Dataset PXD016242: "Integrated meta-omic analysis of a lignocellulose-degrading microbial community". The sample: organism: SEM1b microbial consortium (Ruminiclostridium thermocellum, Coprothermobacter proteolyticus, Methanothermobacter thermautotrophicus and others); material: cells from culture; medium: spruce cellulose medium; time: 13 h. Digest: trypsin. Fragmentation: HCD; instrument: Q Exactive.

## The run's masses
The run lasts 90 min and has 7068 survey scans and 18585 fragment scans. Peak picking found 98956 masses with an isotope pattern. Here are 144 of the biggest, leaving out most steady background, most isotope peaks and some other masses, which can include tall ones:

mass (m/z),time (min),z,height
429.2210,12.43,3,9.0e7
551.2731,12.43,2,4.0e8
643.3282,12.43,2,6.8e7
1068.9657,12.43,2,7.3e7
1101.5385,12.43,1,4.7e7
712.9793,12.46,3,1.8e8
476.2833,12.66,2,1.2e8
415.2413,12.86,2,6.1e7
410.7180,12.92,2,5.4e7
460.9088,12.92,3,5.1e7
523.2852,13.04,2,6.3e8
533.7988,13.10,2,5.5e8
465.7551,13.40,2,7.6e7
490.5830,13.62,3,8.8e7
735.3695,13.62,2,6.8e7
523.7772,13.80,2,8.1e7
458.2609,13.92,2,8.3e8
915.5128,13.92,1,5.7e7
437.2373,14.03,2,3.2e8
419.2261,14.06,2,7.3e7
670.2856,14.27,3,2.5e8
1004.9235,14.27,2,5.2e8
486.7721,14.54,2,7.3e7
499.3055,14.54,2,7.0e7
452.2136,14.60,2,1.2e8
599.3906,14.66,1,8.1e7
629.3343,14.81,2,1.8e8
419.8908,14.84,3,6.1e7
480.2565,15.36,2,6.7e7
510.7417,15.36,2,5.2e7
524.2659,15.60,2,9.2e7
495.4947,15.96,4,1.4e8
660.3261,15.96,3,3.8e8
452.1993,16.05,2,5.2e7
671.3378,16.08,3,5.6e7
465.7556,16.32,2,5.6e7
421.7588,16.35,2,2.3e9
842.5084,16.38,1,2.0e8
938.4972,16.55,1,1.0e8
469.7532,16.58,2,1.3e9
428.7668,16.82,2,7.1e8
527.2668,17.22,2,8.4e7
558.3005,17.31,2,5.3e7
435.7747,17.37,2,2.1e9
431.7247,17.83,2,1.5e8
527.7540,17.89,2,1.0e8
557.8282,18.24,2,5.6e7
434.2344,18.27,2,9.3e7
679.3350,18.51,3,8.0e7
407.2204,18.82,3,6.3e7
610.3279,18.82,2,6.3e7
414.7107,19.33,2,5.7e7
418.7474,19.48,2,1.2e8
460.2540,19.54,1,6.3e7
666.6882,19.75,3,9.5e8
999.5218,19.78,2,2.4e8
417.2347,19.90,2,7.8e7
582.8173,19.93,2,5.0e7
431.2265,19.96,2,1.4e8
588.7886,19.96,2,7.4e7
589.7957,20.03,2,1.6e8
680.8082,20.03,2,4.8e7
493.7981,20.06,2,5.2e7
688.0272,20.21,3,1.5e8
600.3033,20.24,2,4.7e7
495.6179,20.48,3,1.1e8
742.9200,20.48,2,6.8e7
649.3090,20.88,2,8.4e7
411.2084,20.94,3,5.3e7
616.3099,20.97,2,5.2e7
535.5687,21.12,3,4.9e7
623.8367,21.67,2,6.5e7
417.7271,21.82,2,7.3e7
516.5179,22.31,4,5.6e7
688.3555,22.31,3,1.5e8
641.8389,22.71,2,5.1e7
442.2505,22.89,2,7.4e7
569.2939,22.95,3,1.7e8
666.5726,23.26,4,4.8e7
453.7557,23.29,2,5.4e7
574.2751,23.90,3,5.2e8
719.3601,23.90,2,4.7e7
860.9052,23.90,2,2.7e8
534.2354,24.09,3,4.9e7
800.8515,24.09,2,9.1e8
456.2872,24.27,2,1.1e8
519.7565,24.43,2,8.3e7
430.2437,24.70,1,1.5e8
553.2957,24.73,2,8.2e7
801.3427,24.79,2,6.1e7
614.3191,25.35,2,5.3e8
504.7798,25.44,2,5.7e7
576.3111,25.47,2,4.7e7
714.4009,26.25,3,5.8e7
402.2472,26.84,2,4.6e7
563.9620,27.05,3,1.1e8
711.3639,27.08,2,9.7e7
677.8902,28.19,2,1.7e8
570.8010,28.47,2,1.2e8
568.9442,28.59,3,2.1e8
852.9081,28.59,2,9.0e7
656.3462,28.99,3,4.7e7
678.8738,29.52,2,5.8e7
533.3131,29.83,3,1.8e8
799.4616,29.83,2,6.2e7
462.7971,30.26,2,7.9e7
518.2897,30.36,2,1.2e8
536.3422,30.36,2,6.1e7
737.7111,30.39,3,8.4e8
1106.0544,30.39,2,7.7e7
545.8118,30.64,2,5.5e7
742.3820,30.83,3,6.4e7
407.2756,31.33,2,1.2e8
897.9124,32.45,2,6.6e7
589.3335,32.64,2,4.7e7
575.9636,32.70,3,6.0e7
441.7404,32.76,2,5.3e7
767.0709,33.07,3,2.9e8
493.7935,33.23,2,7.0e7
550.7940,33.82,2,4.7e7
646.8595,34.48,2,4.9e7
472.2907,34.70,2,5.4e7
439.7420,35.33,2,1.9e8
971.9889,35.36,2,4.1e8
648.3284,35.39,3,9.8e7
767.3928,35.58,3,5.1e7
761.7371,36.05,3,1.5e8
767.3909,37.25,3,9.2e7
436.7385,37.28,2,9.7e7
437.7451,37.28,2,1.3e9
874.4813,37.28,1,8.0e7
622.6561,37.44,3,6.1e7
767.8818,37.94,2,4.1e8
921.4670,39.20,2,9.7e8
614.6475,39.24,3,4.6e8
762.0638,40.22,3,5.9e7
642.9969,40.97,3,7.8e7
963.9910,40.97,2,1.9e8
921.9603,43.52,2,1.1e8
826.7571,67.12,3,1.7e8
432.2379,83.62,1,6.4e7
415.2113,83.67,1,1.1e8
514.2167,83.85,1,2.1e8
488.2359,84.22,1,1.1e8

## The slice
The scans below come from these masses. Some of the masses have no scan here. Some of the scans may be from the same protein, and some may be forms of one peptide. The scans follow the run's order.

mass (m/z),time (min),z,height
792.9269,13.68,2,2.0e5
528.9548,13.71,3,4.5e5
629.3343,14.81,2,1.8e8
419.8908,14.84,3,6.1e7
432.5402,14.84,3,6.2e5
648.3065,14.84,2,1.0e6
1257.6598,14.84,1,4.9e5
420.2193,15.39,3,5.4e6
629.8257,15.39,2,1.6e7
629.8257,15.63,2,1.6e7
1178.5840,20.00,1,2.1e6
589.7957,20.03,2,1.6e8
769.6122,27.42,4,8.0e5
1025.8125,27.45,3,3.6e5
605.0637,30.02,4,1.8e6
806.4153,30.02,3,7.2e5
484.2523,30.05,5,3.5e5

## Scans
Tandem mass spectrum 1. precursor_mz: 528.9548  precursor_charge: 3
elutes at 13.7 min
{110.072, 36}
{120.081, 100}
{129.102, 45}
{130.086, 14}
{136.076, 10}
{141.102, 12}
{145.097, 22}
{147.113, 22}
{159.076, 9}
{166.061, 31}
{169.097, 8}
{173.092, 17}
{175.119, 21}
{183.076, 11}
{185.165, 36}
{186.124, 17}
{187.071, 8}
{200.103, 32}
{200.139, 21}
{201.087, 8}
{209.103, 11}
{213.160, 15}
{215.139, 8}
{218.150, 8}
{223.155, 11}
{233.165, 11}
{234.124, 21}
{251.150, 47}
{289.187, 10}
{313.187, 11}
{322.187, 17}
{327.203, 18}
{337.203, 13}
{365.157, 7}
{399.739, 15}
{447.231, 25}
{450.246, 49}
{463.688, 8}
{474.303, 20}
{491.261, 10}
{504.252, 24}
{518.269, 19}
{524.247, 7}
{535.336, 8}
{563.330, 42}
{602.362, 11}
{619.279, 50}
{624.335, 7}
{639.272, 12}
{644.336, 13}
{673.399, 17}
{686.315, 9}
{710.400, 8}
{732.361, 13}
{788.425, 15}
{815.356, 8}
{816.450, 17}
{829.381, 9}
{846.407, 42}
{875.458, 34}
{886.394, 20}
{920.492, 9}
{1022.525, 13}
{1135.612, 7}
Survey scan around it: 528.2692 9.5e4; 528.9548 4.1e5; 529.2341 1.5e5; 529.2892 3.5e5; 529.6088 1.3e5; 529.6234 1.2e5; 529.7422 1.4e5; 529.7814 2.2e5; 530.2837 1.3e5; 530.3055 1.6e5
Suggested sequence: IHAQLFSDAQK(+57.02)AAK, 90%
Source protein: Rubrerythrin (Cthe_1771, A3DGB3, Acetivibrio thermocellus)
Labelled peaks:
{110.072, 36} "immonium H"
{120.081, 100} "immonium F"
{129.102, 45} "y1-H2O"
{130.086, 14} "y1-NH3"
{136.076, 10} "?"
{141.102, 12} "?"
{145.097, 22} "y3^2+"
{147.113, 22} "y1"
{159.076, 9} "internal DA-CO"
{166.061, 31} "?"
{169.097, 8} "?"
{173.092, 17} "?"
{175.119, 21} "?"
{183.076, 11} "?"
{185.165, 36} "?"
{186.124, 17} "?"
{187.071, 8} "internal DA"
{200.103, 32} "internal AQ"
{200.139, 21} "y2-H2O"
{201.087, 8} "?"
{209.103, 11} "internal HA"
{213.160, 15} "?"
{215.139, 8} "?"
{218.150, 8} "y2"
{223.155, 11} "a2"
{233.165, 11} "?"
{234.124, 21} "?"
{251.150, 47} "b2"
{289.187, 10} "y3"
{313.187, 11} "internal AQL"
{322.187, 17} "b3"
{327.203, 18} "?"
{337.203, 13} "y6^2+"
{365.157, 7} "?"
{399.739, 15} "?"
{447.231, 25} "?"
{450.246, 49} "b4"
{463.688, 8} "?"
{474.303, 20} "y4"
{491.261, 10} "y13^3+"
{504.252, 24} "?"
{518.269, 19} "?"
{524.247, 7} "?"
{535.336, 8} "a5"
{563.330, 42} "b5"
{602.362, 11} "y5"
{619.279, 50} "?"
{624.335, 7} "?"
{639.272, 12} "?"
{644.336, 13} "?"
{673.399, 17} "y6"
{686.315, 9} "?"
{710.400, 8} "b6"
{732.361, 13} "?"
{788.425, 15} "y7"
{815.356, 8} "?"
{816.450, 17} "?"
{829.381, 9} "?"
{846.407, 42} "?"
{875.458, 34} "y8"
{886.394, 20} "?"
{920.492, 9} "?"
{1022.525, 13} "y9"
{1135.612, 7} "y10"

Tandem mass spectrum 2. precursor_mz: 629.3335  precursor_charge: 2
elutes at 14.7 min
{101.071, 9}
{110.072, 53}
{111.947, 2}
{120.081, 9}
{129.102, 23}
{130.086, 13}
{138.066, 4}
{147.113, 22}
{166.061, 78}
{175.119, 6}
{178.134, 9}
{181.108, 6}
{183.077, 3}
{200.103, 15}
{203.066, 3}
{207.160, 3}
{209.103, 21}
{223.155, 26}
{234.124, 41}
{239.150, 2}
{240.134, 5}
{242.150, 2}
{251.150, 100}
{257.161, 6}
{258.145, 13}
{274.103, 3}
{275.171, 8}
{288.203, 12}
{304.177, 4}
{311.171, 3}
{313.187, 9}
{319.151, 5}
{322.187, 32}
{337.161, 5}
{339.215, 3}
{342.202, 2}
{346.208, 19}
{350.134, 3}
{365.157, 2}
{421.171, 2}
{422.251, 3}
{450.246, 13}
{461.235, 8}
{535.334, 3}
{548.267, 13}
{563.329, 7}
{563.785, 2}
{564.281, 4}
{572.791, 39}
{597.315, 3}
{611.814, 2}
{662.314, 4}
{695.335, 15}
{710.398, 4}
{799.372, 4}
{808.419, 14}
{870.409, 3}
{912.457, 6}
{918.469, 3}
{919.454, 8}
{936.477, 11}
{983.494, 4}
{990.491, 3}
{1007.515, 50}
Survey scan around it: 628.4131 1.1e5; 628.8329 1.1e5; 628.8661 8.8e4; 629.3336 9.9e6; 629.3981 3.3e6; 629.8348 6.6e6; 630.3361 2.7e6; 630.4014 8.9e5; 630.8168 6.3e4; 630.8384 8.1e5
Compared with scan 1, this peptide measures about 327.19 Da lighter. Shared peaks include scan 1's b2, b3, b4, b5, b6 and y1. Shifted by that mass: that scan's y5 to 275.171 (y2 here), y6 to 346.208 (y3 here), y7 to 461.235 (y4 here), y8 to 548.267 (y5 here), y9 to 695.335 (y6 here).
Suggested sequence: IHAQLFSDAQK, 99%
Source protein: Rubrerythrin (Cthe_1771, A3DGB3, Acetivibrio thermocellus)
Labelled peaks:
{101.071, 9} "immonium Q"
{110.072, 53} "immonium H"
{111.947, 2} "?"
{120.081, 9} "immonium F"
{129.102, 23} "y1-H2O"
{130.086, 13} "y1-NH3"
{138.066, 4} "?"
{147.113, 22} "y1"
{166.061, 78} "?"
{175.119, 6} "?"
{178.134, 9} "?"
{181.108, 6} "internal HA-CO"
{183.077, 3} "?"
{200.103, 15} "internal AQ"
{203.066, 3} "internal SD"
{207.160, 3} "?"
{209.103, 21} "internal HA"
{223.155, 26} "a2"
{234.124, 41} "?"
{239.150, 2} "?"
{240.134, 5} "?"
{242.150, 2} "internal QL"
{251.150, 100} "b2"
{257.161, 6} "y2-H2O"
{258.145, 13} "y2-NH3"
{274.103, 3} "internal SDA"
{275.171, 8} "y2"
{288.203, 12} "?"
{304.177, 4} "b3-H2O"
{311.171, 3} "?"
{313.187, 9} "internal AQL"
{319.151, 5} "?"
{322.187, 32} "b3"
{337.161, 5} "internal HAQ"
{339.215, 3} "?"
{342.202, 2} "?"
{346.208, 19} "y3"
{350.134, 3} "internal FSD"
{365.157, 2} "?"
{421.171, 2} "internal FSDA"
{422.251, 3} "a4"
{450.246, 13} "b4"
{461.235, 8} "y4"
{535.334, 3} "a5"
{548.267, 13} "y5"
{563.329, 7} "b5"
{563.785, 2} "y10-H2O^2+"
{564.281, 4} "y10-NH3^2+"
{572.791, 39} "y10^2+"
{597.315, 3} "?"
{611.814, 2} "?"
{662.314, 4} "?"
{695.335, 15} "y6"
{710.398, 4} "b6"
{799.372, 4} "?"
{808.419, 14} "y7"
{870.409, 3} "?"
{912.457, 6} "b8"
{918.469, 3} "y8-H2O"
{919.454, 8} "y8-NH3"
{936.477, 11} "y8"
{983.494, 4} "b9"
{990.491, 3} "y9-NH3"
{1007.515, 50} "y9"

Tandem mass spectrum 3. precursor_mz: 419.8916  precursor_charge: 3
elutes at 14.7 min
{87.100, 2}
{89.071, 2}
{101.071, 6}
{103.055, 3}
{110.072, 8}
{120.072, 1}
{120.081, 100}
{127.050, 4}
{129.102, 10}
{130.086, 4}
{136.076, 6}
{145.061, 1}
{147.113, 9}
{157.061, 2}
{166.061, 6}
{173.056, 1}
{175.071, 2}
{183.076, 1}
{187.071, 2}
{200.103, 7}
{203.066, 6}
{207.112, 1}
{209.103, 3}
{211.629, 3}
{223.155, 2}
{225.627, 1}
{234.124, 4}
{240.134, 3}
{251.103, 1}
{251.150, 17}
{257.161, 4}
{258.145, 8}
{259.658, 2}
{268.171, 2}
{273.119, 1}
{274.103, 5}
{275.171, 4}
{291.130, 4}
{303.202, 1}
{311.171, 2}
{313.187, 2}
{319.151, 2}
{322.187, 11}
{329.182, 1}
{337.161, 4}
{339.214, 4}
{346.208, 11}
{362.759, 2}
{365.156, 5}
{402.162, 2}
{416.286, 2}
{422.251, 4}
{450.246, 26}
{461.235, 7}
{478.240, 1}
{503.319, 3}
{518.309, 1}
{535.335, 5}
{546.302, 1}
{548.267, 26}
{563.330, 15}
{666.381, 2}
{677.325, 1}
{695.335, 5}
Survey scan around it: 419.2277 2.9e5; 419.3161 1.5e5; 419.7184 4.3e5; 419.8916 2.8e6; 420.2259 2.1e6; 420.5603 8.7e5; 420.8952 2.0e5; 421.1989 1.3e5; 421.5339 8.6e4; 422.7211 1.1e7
The same neutral mass as scan 2, in a different charge state and at about the same time. Shared peaks include scan 2's b4, b5, y1, y2, y3, y4, y5 and y6.
Suggested sequence: IHAQLFSDAQK, 99%
Source protein: Rubrerythrin (Cthe_1771, A3DGB3, Acetivibrio thermocellus)
Labelled peaks:
{87.100, 2} "?"
{89.071, 2} "?"
{101.071, 6} "immonium Q"
{103.055, 3} "?"
{110.072, 8} "immonium H"
{120.072, 1} "?"
{120.081, 100} "immonium F"
{127.050, 4} "?"
{129.102, 10} "y1-H2O"
{130.086, 4} "y1-NH3"
{136.076, 6} "?"
{145.061, 1} "?"
{147.113, 9} "y1"
{157.061, 2} "?"
{166.061, 6} "?"
{173.056, 1} "?"
{175.071, 2} "internal SD-CO"
{183.076, 1} "?"
{187.071, 2} "internal DA"
{200.103, 7} "internal AQ"
{203.066, 6} "internal SD"
{207.112, 1} "?"
{209.103, 3} "internal HA"
{211.629, 3} "?"
{223.155, 2} "a2"
{225.627, 1} "b4^2+"
{234.124, 4} "?"
{240.134, 3} "?"
{251.103, 1} "?"
{251.150, 17} "b2"
{257.161, 4} "y2-H2O"
{258.145, 8} "y2-NH3"
{259.658, 2} "?"
{268.171, 2} "?"
{273.119, 1} "?"
{274.103, 5} "internal SDA"
{275.171, 4} "y2"
{291.130, 4} "?"
{303.202, 1} "?"
{311.171, 2} "?"
{313.187, 2} "internal AQL"
{319.151, 2} "?"
{322.187, 11} "b3"
{329.182, 1} "y3-NH3"
{337.161, 4} "internal HAQ"
{339.214, 4} "?"
{346.208, 11} "y3"
{362.759, 2} "?"
{365.156, 5} "?"
{402.162, 2} "internal SDAQ"
{416.286, 2} "?"
{422.251, 4} "a4"
{450.246, 26} "b4"
{461.235, 7} "y4"
{478.240, 1} "?"
{503.319, 3} "?"
{518.309, 1} "?"
{535.335, 5} "a5"
{546.302, 1} "b5-NH3"
{548.267, 26} "y5"
{563.330, 15} "b5"
{666.381, 2} "?"
{677.325, 1} "y6-H2O"
{695.335, 5} "y6"

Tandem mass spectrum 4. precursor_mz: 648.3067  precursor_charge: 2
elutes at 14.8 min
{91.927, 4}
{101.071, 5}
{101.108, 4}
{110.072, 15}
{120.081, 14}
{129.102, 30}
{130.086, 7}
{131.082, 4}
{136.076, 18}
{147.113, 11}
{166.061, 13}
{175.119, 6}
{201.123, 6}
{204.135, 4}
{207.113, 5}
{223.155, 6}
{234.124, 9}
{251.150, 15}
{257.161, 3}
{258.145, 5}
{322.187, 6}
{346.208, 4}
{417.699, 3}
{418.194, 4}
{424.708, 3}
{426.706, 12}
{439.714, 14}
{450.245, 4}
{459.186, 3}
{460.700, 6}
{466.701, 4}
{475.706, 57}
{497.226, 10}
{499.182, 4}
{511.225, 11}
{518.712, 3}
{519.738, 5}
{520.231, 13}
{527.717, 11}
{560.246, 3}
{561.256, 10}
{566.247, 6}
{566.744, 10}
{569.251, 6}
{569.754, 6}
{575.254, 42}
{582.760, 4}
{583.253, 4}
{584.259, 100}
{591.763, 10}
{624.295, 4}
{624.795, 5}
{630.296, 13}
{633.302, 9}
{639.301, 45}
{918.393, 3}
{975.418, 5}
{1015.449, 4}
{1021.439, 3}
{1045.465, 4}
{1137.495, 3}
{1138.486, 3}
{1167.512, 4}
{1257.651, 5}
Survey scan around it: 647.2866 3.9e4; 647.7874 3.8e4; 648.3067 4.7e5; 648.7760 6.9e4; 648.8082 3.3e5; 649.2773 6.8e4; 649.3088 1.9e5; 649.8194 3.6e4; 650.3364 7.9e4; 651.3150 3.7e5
Compared with scan 3, this peptide measures about 37.95 Da heavier. Recurring here: scan 3's b2, b3, b4, y1 and y3. Shifted by that mass: scan 3's y4 to 499.182.
Suggested sequence: IHAQLFSDAQK + a calcium ion in place of two protons (+37.947 Da) (site open), 90%
Source protein: Rubrerythrin (Cthe_1771, A3DGB3, Acetivibrio thermocellus)
Labelled peaks:
{91.927, 4} "?"
{101.071, 5} "immonium Q"
{101.108, 4} "immonium K"
{110.072, 15} "immonium H"
{120.081, 14} "immonium F"
{129.102, 30} "y1-H2O"
{130.086, 7} "y1-NH3"
{131.082, 4} "?"
{136.076, 18} "?"
{147.113, 11} "y1"
{166.061, 13} "?"
{175.119, 6} "?"
{201.123, 6} "?"
{204.135, 4} "?"
{207.113, 5} "?"
{223.155, 6} "a2"
{234.124, 9} "?"
{251.150, 15} "b2"
{257.161, 3} "y2-H2O"
{258.145, 5} "y2-NH3"
{322.187, 6} "b3"
{346.208, 4} "y3"
{417.699, 3} "?"
{418.194, 4} "?"
{424.708, 3} "?"
{426.706, 12} "?"
{439.714, 14} "?"
{450.245, 4} "b4"
{459.186, 3} "?"
{460.700, 6} "?"
{466.701, 4} "b8-H2O^2+"
{475.706, 57} "b8^2+"
{497.226, 10} "?"
{499.182, 4} "y4"
{511.225, 11} "b9^2+"
{518.712, 3} "?"
{519.738, 5} "?"
{520.231, 13} "?"
{527.717, 11} "?"
{560.246, 3} "?"
{561.256, 10} "?"
{566.247, 6} "b10-H2O^2+"
{566.744, 10} "b10-NH3^2+"
{569.251, 6} "?"
{569.754, 6} "?"
{575.254, 42} "b10^2+"
{582.760, 4} "y10-H2O^2+"
{583.253, 4} "y10-NH3^2+"
{584.259, 100} "?"
{591.763, 10} "y10^2+"
{624.295, 4} "?"
{624.795, 5} "?"
{630.296, 13} "?"
{633.302, 9} "?"
{639.301, 45} "p-H2O^2+"
{918.393, 3} "?"
{975.418, 5} "?"
{1015.449, 4} "?"
{1021.439, 3} "b9"
{1045.465, 4} "y9"
{1137.495, 3} "?"
{1138.486, 3} "?"
{1167.512, 4} "?"
{1257.651, 5} "?"

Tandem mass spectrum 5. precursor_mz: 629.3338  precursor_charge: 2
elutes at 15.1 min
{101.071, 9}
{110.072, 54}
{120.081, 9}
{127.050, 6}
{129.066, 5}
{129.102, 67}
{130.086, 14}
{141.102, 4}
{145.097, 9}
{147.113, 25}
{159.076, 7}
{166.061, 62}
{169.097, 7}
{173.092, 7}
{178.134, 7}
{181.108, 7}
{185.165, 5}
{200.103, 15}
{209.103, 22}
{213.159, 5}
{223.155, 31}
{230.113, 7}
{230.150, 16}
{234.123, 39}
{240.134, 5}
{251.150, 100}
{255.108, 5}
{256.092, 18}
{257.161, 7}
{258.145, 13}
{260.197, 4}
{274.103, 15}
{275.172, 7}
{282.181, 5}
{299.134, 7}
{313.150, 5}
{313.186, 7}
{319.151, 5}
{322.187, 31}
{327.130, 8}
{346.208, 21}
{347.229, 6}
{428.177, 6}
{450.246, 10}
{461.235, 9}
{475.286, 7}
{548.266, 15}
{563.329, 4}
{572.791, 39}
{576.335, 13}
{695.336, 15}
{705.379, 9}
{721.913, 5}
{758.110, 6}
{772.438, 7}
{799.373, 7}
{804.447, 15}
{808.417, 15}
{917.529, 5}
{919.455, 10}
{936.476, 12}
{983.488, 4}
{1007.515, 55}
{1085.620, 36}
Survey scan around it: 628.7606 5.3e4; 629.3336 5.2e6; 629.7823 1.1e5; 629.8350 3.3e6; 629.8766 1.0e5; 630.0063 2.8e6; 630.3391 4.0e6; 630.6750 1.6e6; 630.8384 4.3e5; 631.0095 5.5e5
Same neutral mass as scan 3, in a different charge state and at about the same time. The peaks in common include scan 3's b4, b5, y1, y2, y3, y4, y5 and y6.
Suggested sequence: IHAQLFSDAQK, 99%
Source protein: Rubrerythrin (Cthe_1771, A3DGB3, Acetivibrio thermocellus)
Labelled peaks:
{101.071, 9} "immonium Q"
{110.072, 54} "immonium H"
{120.081, 9} "immonium F"
{127.050, 6} "?"
{129.066, 5} "?"
{129.102, 67} "y1-H2O"
{130.086, 14} "y1-NH3"
{141.102, 4} "?"
{145.097, 9} "?"
{147.113, 25} "y1"
{159.076, 7} "?"
{166.061, 62} "?"
{169.097, 7} "?"
{173.092, 7} "?"
{178.134, 7} "?"
{181.108, 7} "internal HA-CO"
{185.165, 5} "?"
{200.103, 15} "internal AQ"
{209.103, 22} "internal HA"
{213.159, 5} "?"
{223.155, 31} "a2"
{230.113, 7} "?"
{230.150, 16} "?"
{234.123, 39} "?"
{240.134, 5} "?"
{251.150, 100} "b2"
{255.108, 5} "?"
{256.092, 18} "internal SDA-H2O"
{257.161, 7} "y2-H2O"
{258.145, 13} "y2-NH3"
{260.197, 4} "?"
{274.103, 15} "internal SDA"
{275.172, 7} "y2"
{282.181, 5} "?"
{299.134, 7} "?"
{313.150, 5} "?"
{313.186, 7} "internal AQL"
{319.151, 5} "?"
{322.187, 31} "b3"
{327.130, 8} "?"
{346.208, 21} "y3"
{347.229, 6} "?"
{428.177, 6} "?"
{450.246, 10} "b4"
{461.235, 9} "y4"
{475.286, 7} "?"
{548.266, 15} "y5"
{563.329, 4} "b5"
{572.791, 39} "y10^2+"
{576.335, 13} "?"
{695.336, 15} "y6"
{705.379, 9} "?"
{721.913, 5} "?"
{758.110, 6} "?"
{772.438, 7} "?"
{799.373, 7} "?"
{804.447, 15} "?"
{808.417, 15} "y7"
{917.529, 5} "?"
{919.455, 10} "y8-NH3"
{936.476, 12} "y8"
{983.488, 4} "b9"
{1007.515, 55} "y9"
{1085.620, 36} "?"

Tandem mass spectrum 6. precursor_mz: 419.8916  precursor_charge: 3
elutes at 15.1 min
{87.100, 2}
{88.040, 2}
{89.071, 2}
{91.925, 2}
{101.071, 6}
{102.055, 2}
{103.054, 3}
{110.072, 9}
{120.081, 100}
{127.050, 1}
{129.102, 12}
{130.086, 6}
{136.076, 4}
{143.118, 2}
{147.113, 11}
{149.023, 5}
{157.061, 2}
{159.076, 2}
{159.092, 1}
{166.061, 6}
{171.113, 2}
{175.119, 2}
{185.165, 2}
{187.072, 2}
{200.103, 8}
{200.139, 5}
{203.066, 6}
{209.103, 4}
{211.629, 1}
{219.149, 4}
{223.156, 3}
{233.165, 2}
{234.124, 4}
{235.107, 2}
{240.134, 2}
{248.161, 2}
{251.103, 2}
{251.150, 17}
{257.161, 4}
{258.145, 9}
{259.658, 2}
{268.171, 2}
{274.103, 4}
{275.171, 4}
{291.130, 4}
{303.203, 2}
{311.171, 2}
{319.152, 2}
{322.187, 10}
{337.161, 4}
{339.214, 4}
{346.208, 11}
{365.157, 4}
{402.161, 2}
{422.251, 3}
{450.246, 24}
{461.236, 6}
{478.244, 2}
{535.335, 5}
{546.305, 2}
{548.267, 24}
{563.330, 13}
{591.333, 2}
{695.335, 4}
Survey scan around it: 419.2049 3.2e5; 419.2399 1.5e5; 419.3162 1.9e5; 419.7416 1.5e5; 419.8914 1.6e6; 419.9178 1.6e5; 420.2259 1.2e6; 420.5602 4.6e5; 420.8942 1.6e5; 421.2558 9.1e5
Same precursor as scan 3 and at about the same time. Shared peaks include that scan's b4, b5, y1, y2, y3, y4, y5 and y6.
Suggested sequence: IHAQLFSDAQK, 99%
Source protein: Rubrerythrin (Cthe_1771, A3DGB3, Acetivibrio thermocellus)
Labelled peaks:
{87.100, 2} "?"
{88.040, 2} "immonium D"
{89.071, 2} "?"
{91.925, 2} "?"
{101.071, 6} "immonium Q"
{102.055, 2} "?"
{103.054, 3} "?"
{110.072, 9} "immonium H"
{120.081, 100} "immonium F"
{127.050, 1} "?"
{129.102, 12} "y1-H2O"
{130.086, 6} "y1-NH3"
{136.076, 4} "?"
{143.118, 2} "?"
{147.113, 11} "y1"
{149.023, 5} "?"
{157.061, 2} "?"
{159.076, 2} "internal DA-CO"
{159.092, 1} "?"
{166.061, 6} "?"
{171.113, 2} "?"
{175.119, 2} "?"
{185.165, 2} "?"
{187.072, 2} "internal DA"
{200.103, 8} "internal AQ"
{200.139, 5} "?"
{203.066, 6} "internal SD"
{209.103, 4} "internal HA"
{211.629, 1} "?"
{219.149, 4} "?"
{223.156, 3} "a2"
{233.165, 2} "?"
{234.124, 4} "?"
{235.107, 2} "internal FS"
{240.134, 2} "?"
{248.161, 2} "?"
{251.103, 2} "?"
{251.150, 17} "b2"
{257.161, 4} "y2-H2O"
{258.145, 9} "y2-NH3"
{259.658, 2} "?"
{268.171, 2} "?"
{274.103, 4} "internal SDA"
{275.171, 4} "y2"
{291.130, 4} "?"
{303.203, 2} "?"
{311.171, 2} "?"
{319.152, 2} "?"
{322.187, 10} "b3"
{337.161, 4} "internal HAQ"
{339.214, 4} "?"
{346.208, 11} "y3"
{365.157, 4} "?"
{402.161, 2} "internal SDAQ"
{422.251, 3} "a4"
{450.246, 24} "b4"
{461.236, 6} "y4"
{478.244, 2} "?"
{535.335, 5} "a5"
{546.305, 2} "b5-NH3"
{548.267, 24} "y5"
{563.330, 13} "b5"
{591.333, 2} "?"
{695.335, 4} "y6"

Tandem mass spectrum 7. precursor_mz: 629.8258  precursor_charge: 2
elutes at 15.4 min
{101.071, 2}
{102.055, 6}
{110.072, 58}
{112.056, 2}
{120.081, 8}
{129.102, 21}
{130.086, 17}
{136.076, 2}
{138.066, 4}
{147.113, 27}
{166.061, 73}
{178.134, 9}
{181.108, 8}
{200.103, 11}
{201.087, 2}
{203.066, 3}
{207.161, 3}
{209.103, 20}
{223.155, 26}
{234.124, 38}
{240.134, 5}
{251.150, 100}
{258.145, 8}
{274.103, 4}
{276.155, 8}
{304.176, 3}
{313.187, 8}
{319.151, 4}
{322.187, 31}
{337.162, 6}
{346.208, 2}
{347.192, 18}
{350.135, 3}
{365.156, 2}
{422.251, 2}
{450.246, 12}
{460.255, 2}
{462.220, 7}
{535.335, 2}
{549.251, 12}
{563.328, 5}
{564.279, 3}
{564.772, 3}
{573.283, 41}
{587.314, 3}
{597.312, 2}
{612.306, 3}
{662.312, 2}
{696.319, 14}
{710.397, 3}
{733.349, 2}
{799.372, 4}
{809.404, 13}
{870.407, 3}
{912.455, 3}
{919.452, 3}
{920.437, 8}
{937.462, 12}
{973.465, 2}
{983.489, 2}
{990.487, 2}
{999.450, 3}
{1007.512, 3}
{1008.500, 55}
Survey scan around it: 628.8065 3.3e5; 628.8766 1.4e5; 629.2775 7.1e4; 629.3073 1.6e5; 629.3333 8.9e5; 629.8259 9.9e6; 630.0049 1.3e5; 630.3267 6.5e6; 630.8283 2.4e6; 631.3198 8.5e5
Compared with scan 5, this peptide measures about 0.98 Da heavier. Recurring here: scan 5's b2, b3, b4, b5, b9 and y1. Moved by the same mass: scan 5's y2 to 276.155, y3 to 347.192, y4 to 462.220, y5 to 549.251, y6 to 696.319.
Suggested sequence: IHAQLFSDAQ(+0.98)K, 99%
Source protein: Rubrerythrin (Cthe_1771, A3DGB3, Acetivibrio thermocellus)
Labelled peaks:
{101.071, 2} "immonium Q"
{102.055, 6} "?"
{110.072, 58} "immonium H"
{112.056, 2} "?"
{120.081, 8} "immonium F"
{129.102, 21} "y1-H2O"
{130.086, 17} "y1-NH3"
{136.076, 2} "?"
{138.066, 4} "?"
{147.113, 27} "y1"
{166.061, 73} "?"
{178.134, 9} "?"
{181.108, 8} "internal HA-CO"
{200.103, 11} "internal AQ"
{201.087, 2} "internal AQ(+0.98)"
{203.066, 3} "internal SD"
{207.161, 3} "?"
{209.103, 20} "internal HA"
{223.155, 26} "a2"
{234.124, 38} "?"
{240.134, 5} "?"
{251.150, 100} "b2"
{258.145, 8} "y2-H2O"
{274.103, 4} "internal SDA"
{276.155, 8} "y2"
{304.176, 3} "b3-H2O"
{313.187, 8} "internal AQL"
{319.151, 4} "?"
{322.187, 31} "b3"
{337.162, 6} "internal HAQ"
{346.208, 2} "?"
{347.192, 18} "y3"
{350.135, 3} "internal FSD"
{365.156, 2} "?"
{422.251, 2} "a4"
{450.246, 12} "b4"
{460.255, 2} "internal AQLF"
{462.220, 7} "y4"
{535.335, 2} "a5"
{549.251, 12} "y5"
{563.328, 5} "b5"
{564.279, 3} "y10-H2O^2+"
{564.772, 3} "y10-NH3^2+"
{573.283, 41} "y10^2+"
{587.314, 3} "?"
{597.312, 2} "?"
{612.306, 3} "?"
{662.312, 2} "?"
{696.319, 14} "y6"
{710.397, 3} "b6"
{733.349, 2} "?"
{799.372, 4} "?"
{809.404, 13} "y7"
{870.407, 3} "?"
{912.455, 3} "b8"
{919.452, 3} "y8-H2O"
{920.437, 8} "y8-NH3"
{937.462, 12} "y8"
{973.465, 2} "?"
{983.489, 2} "b9"
{990.487, 2} "y9-H2O"
{999.450, 3} "?"
{1007.512, 3} "?"
{1008.500, 55} "y9"

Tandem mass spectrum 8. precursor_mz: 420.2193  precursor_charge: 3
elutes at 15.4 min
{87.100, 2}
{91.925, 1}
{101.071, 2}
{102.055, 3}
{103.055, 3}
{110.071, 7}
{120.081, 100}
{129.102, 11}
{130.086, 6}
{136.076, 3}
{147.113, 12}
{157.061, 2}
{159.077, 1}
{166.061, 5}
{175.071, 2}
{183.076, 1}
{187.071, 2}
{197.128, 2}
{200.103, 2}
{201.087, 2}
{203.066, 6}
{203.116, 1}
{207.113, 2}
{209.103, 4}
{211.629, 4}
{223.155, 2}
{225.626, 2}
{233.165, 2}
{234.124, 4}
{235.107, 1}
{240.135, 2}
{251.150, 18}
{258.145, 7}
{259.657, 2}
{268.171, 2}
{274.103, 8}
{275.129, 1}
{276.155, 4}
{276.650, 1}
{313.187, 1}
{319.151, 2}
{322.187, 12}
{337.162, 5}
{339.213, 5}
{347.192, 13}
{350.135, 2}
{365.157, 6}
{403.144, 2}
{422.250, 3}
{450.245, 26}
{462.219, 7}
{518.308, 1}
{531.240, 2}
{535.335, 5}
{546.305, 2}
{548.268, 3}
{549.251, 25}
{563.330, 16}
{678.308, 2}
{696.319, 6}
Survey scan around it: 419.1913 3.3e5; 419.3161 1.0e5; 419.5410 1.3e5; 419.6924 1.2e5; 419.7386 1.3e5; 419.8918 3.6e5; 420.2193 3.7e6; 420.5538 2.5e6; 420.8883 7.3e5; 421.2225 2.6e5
The same neutral mass as scan 7, at another charge and at about the same time. Recurring here: that scan's b4, b5, y1, y2, y3, y4, y5 and y6.
Suggested sequence: IHAQLFSDAQ(+0.98)K, 99%
Source protein: Rubrerythrin (Cthe_1771, A3DGB3, Acetivibrio thermocellus)
Labelled peaks:
{87.100, 2} "?"
{91.925, 1} "?"
{101.071, 2} "immonium Q"
{102.055, 3} "?"
{103.055, 3} "?"
{110.071, 7} "immonium H"
{120.081, 100} "immonium F"
{129.102, 11} "y1-H2O"
{130.086, 6} "y1-NH3"
{136.076, 3} "?"
{147.113, 12} "y1"
{157.061, 2} "?"
{159.077, 1} "internal DA-CO"
{166.061, 5} "?"
{175.071, 2} "internal SD-CO"
{183.076, 1} "?"
{187.071, 2} "internal DA"
{197.128, 2} "?"
{200.103, 2} "internal AQ"
{201.087, 2} "internal AQ(+0.98)"
{203.066, 6} "internal SD"
{203.116, 1} "?"
{207.113, 2} "internal FS-CO"
{209.103, 4} "internal HA"
{211.629, 4} "?"
{223.155, 2} "a2"
{225.626, 2} "b4^2+"
{233.165, 2} "?"
{234.124, 4} "?"
{235.107, 1} "internal FS"
{240.135, 2} "?"
{251.150, 18} "b2"
{258.145, 7} "y2-H2O"
{259.657, 2} "?"
{268.171, 2} "?"
{274.103, 8} "internal SDA"
{275.129, 1} "y5^2+"
{276.155, 4} "y2"
{276.650, 1} "?"
{313.187, 1} "internal AQL"
{319.151, 2} "?"
{322.187, 12} "b3"
{337.162, 5} "internal HAQ"
{339.213, 5} "?"
{347.192, 13} "y3"
{350.135, 2} "internal FSD"
{365.157, 6} "?"
{403.144, 2} "internal SDAQ(+0.98)"
{422.250, 3} "a4"
{450.245, 26} "b4"
{462.219, 7} "y4"
{518.308, 1} "?"
{531.240, 2} "y5-H2O"
{535.335, 5} "a5"
{546.305, 2} "b5-NH3"
{548.268, 3} "?"
{549.251, 25} "y5"
{563.330, 16} "b5"
{678.308, 2} "y6-H2O"
{696.319, 6} "y6"

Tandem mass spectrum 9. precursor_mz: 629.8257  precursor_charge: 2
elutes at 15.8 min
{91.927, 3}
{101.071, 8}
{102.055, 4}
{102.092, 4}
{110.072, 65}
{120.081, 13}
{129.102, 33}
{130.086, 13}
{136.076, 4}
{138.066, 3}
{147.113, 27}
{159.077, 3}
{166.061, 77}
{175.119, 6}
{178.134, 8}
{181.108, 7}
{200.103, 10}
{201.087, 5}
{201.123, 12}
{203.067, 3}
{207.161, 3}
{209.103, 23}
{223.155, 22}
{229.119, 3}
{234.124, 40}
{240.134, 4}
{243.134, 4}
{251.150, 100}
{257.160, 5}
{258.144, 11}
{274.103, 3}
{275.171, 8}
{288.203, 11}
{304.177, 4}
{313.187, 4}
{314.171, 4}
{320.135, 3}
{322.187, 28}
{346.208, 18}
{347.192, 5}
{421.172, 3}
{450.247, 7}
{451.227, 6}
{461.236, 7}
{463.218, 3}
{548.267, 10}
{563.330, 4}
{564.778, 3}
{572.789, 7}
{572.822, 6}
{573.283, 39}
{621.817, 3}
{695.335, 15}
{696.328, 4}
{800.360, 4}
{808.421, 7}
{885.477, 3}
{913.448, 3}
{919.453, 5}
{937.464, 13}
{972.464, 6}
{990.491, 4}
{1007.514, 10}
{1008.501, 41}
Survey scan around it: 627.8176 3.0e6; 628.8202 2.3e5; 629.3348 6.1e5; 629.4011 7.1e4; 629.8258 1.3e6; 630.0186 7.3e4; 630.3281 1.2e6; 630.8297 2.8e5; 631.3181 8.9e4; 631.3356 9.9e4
The same precursor as scan 7 and at about the same time. A modification may sit on another residue here, which would move the fragments between the two sites. Shared peaks include that scan's b2, b3, y1, y8, y9 and y10^2+.
Suggested sequence: IHAQ(+0.98)LFSDAQK, 99%
Source protein: Rubrerythrin (Cthe_1771, A3DGB3, Acetivibrio thermocellus)
Labelled peaks:
{91.927, 3} "?"
{101.071, 8} "immonium Q"
{102.055, 4} "?"
{102.092, 4} "?"
{110.072, 65} "immonium H"
{120.081, 13} "immonium F"
{129.102, 33} "y1-H2O"
{130.086, 13} "y1-NH3"
{136.076, 4} "?"
{138.066, 3} "?"
{147.113, 27} "y1"
{159.077, 3} "?"
{166.061, 77} "?"
{175.119, 6} "?"
{178.134, 8} "?"
{181.108, 7} "internal HA-CO"
{200.103, 10} "internal AQ"
{201.087, 5} "internal AQ(+0.98)"
{201.123, 12} "?"
{203.067, 3} "internal SD"
{207.161, 3} "?"
{209.103, 23} "internal HA"
{223.155, 22} "a2"
{229.119, 3} "?"
{234.124, 40} "?"
{240.134, 4} "?"
{243.134, 4} "internal Q(+0.98)L"
{251.150, 100} "b2"
{257.160, 5} "y2-H2O"
{258.144, 11} "y2-NH3"
{274.103, 3} "internal SDA"
{275.171, 8} "y2"
{288.203, 11} "?"
{304.177, 4} "b3-H2O"
{313.187, 4} "?"
{314.171, 4} "internal AQ(+0.98)L"
{320.135, 3} "?"
{322.187, 28} "b3"
{346.208, 18} "y3"
{347.192, 5} "b6-H2O^2+"
{421.172, 3} "internal FSDA"
{450.247, 7} "?"
{451.227, 6} "b4"
{461.236, 7} "y4"
{463.218, 3} "internal LFSD"
{548.267, 10} "y5"
{563.330, 4} "?"
{564.778, 3} "?"
{572.789, 7} "?"
{572.822, 6} "?"
{573.283, 39} "y10^2+"
{621.817, 3} "?"
{695.335, 15} "y6"
{696.328, 4} "?"
{800.360, 4} "?"
{808.421, 7} "y7"
{885.477, 3} "?"
{913.448, 3} "b8"
{919.453, 5} "y8-H2O"
{937.464, 13} "y8"
{972.464, 6} "?"
{990.491, 4} "y9-H2O"
{1007.514, 10} "?"
{1008.501, 41} "y9"

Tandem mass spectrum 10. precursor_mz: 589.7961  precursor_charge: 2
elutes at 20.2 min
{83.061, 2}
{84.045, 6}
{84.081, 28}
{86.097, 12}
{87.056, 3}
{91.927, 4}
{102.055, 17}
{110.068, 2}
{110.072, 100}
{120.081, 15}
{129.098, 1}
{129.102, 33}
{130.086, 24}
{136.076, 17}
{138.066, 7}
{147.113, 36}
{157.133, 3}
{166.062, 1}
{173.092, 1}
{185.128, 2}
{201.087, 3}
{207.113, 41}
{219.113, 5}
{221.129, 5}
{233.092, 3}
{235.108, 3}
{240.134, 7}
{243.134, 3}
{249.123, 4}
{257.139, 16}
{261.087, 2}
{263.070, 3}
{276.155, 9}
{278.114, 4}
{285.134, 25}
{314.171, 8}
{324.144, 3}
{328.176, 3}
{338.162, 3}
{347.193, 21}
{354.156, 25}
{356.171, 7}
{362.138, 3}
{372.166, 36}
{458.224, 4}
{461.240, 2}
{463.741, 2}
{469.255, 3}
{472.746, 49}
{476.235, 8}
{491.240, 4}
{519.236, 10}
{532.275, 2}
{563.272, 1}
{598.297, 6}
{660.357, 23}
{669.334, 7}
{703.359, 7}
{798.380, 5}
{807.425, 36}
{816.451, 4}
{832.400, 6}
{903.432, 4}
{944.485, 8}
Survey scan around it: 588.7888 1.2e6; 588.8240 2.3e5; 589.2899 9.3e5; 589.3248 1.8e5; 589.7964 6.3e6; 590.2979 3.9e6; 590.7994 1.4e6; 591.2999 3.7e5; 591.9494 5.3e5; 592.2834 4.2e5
Suggested sequence: SFHFALEAEK, 99%
Source protein: Rubrerythrin (Cthe_1771, A3DGB3, Acetivibrio thermocellus)
Labelled peaks:
{83.061, 2} "?"
{84.045, 6} "immonium E-H2O"
{84.081, 28} "immonium K-NH3"
{86.097, 12} "immonium L/I"
{87.056, 3} "?"
{91.927, 4} "?"
{102.055, 17} "immonium E"
{110.068, 2} "?"
{110.072, 100} "immonium H"
{120.081, 15} "immonium F"
{129.098, 1} "?"
{129.102, 33} "y1-H2O"
{130.086, 24} "y1-NH3"
{136.076, 17} "?"
{138.066, 7} "?"
{147.113, 36} "y1"
{157.133, 3} "internal AL-CO"
{166.062, 1} "?"
{173.092, 1} "internal EA-CO"
{185.128, 2} "internal AL"
{201.087, 3} "internal EA"
{207.113, 41} "a2"
{219.113, 5} "internal FA"
{221.129, 5} "?"
{233.092, 3} "?"
{235.108, 3} "b2"
{240.134, 7} "?"
{243.134, 3} "internal LE"
{249.123, 4} "?"
{257.139, 16} "internal FH-CO"
{261.087, 2} "?"
{263.070, 3} "?"
{276.155, 9} "y2"
{278.114, 4} "?"
{285.134, 25} "internal FH"
{314.171, 8} "internal ALE"
{324.144, 3} "?"
{328.176, 3} "?"
{338.162, 3} "?"
{347.193, 21} "y3"
{354.156, 25} "b3-H2O"
{356.171, 7} "internal HFA"
{362.138, 3} "?"
{372.166, 36} "b3"
{458.224, 4} "y4-H2O"
{461.240, 2} "internal FALE"
{463.741, 2} "y8-H2O^2+"
{469.255, 3} "internal HFAL"
{472.746, 49} "y8^2+"
{476.235, 8} "y4"
{491.240, 4} "a4"
{519.236, 10} "b4"
{532.275, 2} "?"
{563.272, 1} "?"
{598.297, 6} "?"
{660.357, 23} "y6"
{669.334, 7} "?"
{703.359, 7} "b6"
{798.380, 5} "?"
{807.425, 36} "y7"
{816.451, 4} "?"
{832.400, 6} "b7"
{903.432, 4} "b8"
{944.485, 8} "y8"

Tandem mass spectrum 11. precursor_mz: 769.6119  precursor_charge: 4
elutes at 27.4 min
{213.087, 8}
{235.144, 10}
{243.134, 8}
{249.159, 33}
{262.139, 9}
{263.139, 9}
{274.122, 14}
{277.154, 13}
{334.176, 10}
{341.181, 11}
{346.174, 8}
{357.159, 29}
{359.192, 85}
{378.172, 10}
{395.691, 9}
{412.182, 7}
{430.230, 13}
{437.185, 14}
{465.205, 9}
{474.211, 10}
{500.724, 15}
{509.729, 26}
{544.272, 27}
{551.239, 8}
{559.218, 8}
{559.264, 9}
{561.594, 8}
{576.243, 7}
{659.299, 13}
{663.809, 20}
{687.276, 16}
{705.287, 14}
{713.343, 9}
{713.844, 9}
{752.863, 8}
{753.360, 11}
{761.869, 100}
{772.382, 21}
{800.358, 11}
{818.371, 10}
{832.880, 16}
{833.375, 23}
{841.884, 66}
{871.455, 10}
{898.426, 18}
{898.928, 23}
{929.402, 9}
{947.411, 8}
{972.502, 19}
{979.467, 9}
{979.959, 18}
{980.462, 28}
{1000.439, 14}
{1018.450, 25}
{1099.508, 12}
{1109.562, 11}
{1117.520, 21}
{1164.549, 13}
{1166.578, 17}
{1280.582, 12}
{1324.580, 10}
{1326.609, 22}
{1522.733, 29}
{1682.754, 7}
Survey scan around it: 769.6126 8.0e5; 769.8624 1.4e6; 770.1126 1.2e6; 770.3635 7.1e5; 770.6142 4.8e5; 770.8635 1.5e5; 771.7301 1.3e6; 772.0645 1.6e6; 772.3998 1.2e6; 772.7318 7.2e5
Suggested sequence: EGKDM(+15.99)QLEAVYIC(+57.02)PVC(+57.02)GHTVLDNAPDK, 99%
Source protein: Rubrerythrin (Cthe_1771, A3DGB3, Acetivibrio thermocellus)
Labelled peaks:
{213.087, 8} "internal PD"
{235.144, 10} "internal VY-CO"
{243.134, 8} "internal LE"
{249.159, 33} "internal YI-CO"
{262.139, 9} "y2"
{263.139, 9} "internal VY"
{274.122, 14} "internal IC(+57.02)"
{277.154, 13} "internal YI"
{334.176, 10} "internal AVY"
{341.181, 11} "y3-H2O"
{346.174, 8} "?"
{357.159, 29} "internal C(+57.02)PV"
{359.192, 85} "y3"
{378.172, 10} "?"
{395.691, 9} "?"
{412.182, 7} "b4-H2O"
{430.230, 13} "y4"
{437.185, 14} "internal YIC(+57.02)"
{465.205, 9} "b8-H2O^2+"
{474.211, 10} "b8^2+"
{500.724, 15} "b9-H2O^2+"
{509.729, 26} "b9^2+"
{544.272, 27} "y5"
{551.239, 8} "internal PVC(+57.02)GH"
{559.218, 8} "b5-H2O"
{559.264, 9} "b10^2+"
{561.594, 8} "y15^3+"
{576.243, 7} "?"
{659.299, 13} "y6"
{663.809, 20} "y12^2+"
{687.276, 16} "b6-H2O"
{705.287, 14} "b6"
{713.343, 9} "y13^2+"
{713.844, 9} "y13^2+ iso1"
{752.863, 8} "y14-H2O^2+"
{753.360, 11} "y20^3+"
{761.869, 100} "y14^2+"
{772.382, 21} "y7"
{800.358, 11} "b7-H2O"
{818.371, 10} "b7"
{832.880, 16} "y15-H2O^2+"
{833.375, 23} "y15-NH3^2+"
{841.884, 66} "y15^2+"
{871.455, 10} "y8"
{898.426, 18} "y16^2+"
{898.928, 23} "y16^2+ iso1"
{929.402, 9} "b8-H2O"
{947.411, 8} "b8"
{972.502, 19} "y9"
{979.467, 9} "?"
{979.959, 18} "y17^2+"
{980.462, 28} "y17^2+ iso1"
{1000.439, 14} "b9-H2O"
{1018.450, 25} "b9"
{1099.508, 12} "b10-H2O"
{1109.562, 11} "y10"
{1117.520, 21} "b10"
{1164.549, 13} "?"
{1166.578, 17} "y11"
{1280.582, 12} "b11"
{1324.580, 10} "?"
{1326.609, 22} "y12"
{1522.733, 29} "y14"
{1682.754, 7} "y15"

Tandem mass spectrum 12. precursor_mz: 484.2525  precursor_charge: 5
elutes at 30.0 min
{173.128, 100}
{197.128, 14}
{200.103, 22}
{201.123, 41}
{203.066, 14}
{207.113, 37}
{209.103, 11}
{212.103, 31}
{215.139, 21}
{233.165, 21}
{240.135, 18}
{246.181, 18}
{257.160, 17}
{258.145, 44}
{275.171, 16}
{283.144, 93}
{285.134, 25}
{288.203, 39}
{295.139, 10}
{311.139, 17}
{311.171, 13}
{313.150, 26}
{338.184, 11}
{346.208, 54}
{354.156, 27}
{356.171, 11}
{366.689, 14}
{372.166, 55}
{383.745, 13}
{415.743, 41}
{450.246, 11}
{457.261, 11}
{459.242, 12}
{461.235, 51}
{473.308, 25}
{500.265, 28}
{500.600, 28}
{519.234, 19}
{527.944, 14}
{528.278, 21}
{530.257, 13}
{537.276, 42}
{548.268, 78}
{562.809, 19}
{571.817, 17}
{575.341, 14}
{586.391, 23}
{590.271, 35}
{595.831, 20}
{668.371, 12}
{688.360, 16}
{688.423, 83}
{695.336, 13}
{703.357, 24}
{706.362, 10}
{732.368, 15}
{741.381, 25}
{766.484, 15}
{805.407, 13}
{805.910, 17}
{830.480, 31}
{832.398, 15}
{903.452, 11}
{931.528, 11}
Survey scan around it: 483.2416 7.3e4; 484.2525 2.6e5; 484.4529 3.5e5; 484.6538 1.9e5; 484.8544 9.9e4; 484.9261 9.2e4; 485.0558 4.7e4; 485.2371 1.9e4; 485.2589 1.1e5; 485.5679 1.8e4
Relative to scan 5, this peptide measures about 1159.57 Da heavier. Recurring here: scan 5's y2, y3, y4, y5 and y6.
Suggested sequence: SFHFALEAEKIHAQLFSDAQK, 99%
Source protein: Rubrerythrin (Cthe_1771, A3DGB3, Acetivibrio thermocellus)
Labelled peaks:
{173.128, 100} "?"
{197.128, 14} "?"
{200.103, 22} "?"
{201.123, 41} "?"
{203.066, 14} "?"
{207.113, 37} "a2"
{209.103, 11} "?"
{212.103, 31} "?"
{215.139, 21} "?"
{233.165, 21} "?"
{240.135, 18} "?"
{246.181, 18} "?"
{257.160, 17} "y2-H2O"
{258.145, 44} "y2-NH3"
{275.171, 16} "y2"
{283.144, 93} "?"
{285.134, 25} "?"
{288.203, 39} "?"
{295.139, 10} "?"
{311.139, 17} "?"
{311.171, 13} "?"
{313.150, 26} "?"
{338.184, 11} "?"
{346.208, 54} "y3"
{354.156, 27} "b3-H2O"
{356.171, 11} "internal HFA"
{366.689, 14} "?"
{372.166, 55} "b3"
{383.745, 13} "?"
{415.743, 41} "?"
{450.246, 11} "internal IHAQ"
{457.261, 11} "?"
{459.242, 12} "?"
{461.235, 51} "y4"
{473.308, 25} "?"
{500.265, 28} "?"
{500.600, 28} "?"
{519.234, 19} "b4"
{527.944, 14} "?"
{528.278, 21} "?"
{530.257, 13} "y5-H2O"
{537.276, 42} "b14^3+"
{548.268, 78} "y5"
{562.809, 19} "?"
{571.817, 17} "?"
{575.341, 14} "?"
{586.391, 23} "?"
{590.271, 35} "b5"
{595.831, 20} "?"
{668.371, 12} "?"
{688.360, 16} "?"
{688.423, 83} "?"
{695.336, 13} "y6"
{703.357, 24} "b6"
{706.362, 10} "?"
{732.368, 15} "b13-H2O^2+"
{741.381, 25} "b13^2+"
{766.484, 15} "?"
{805.407, 13} "b14^2+"
{805.910, 17} "b14^2+ iso1"
{830.480, 31} "?"
{832.398, 15} "b7"
{903.452, 11} "?"
{931.528, 11} "?"

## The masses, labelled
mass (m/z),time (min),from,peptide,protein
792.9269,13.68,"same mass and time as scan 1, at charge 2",IHAQLFSDAQK(+57.02)AAK,Rubrerythrin (A3DGB3)
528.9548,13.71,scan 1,IHAQLFSDAQK(+57.02)AAK,Rubrerythrin (A3DGB3)
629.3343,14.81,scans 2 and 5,IHAQLFSDAQK,Rubrerythrin (A3DGB3)
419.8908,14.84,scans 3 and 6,IHAQLFSDAQK,Rubrerythrin (A3DGB3)
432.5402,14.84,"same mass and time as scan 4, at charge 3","IHAQLFSDAQK and a calcium ion in place of two protons (+37.947 Da), position not fixed by the fragments",Rubrerythrin (A3DGB3)
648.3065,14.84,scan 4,IHAQLFSDAQK with a calcium ion in place of two protons (+37.947 Da); the site is not settled,Rubrerythrin (A3DGB3)
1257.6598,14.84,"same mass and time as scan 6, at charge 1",IHAQLFSDAQK,Rubrerythrin (A3DGB3)
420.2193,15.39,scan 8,IHAQLFSDAQ(+0.98)K,Rubrerythrin (A3DGB3)
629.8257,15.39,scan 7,IHAQLFSDAQ(+0.98)K,Rubrerythrin (A3DGB3)
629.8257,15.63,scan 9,IHAQ(+0.98)LFSDAQK,Rubrerythrin (A3DGB3)
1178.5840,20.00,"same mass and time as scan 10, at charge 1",SFHFALEAEK,Rubrerythrin (A3DGB3)
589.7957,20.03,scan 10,SFHFALEAEK,Rubrerythrin (A3DGB3)
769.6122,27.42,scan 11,EGKDM(+15.99)QLEAVYIC(+57.02)PVC(+57.02)GHTVLDNAPDK,Rubrerythrin (A3DGB3)
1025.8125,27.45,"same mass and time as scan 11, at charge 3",EGKDM(+15.99)QLEAVYIC(+57.02)PVC(+57.02)GHTVLDNAPDK,Rubrerythrin (A3DGB3)
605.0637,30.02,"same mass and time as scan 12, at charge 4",SFHFALEAEKIHAQLFSDAQK,Rubrerythrin (A3DGB3)
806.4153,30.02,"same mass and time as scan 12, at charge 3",SFHFALEAEKIHAQLFSDAQK,Rubrerythrin (A3DGB3)
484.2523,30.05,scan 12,SFHFALEAEKIHAQLFSDAQK,Rubrerythrin (A3DGB3)

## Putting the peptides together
- Scans 1, 2, 3, 4, 5, 6, 7, 8, 9, 10, 11 and 12: 5 peptides of Rubrerythrin (Cthe_1771, A3DGB3, Acetivibrio thermocellus). These scans cover residues 120-170 of its 184 residues.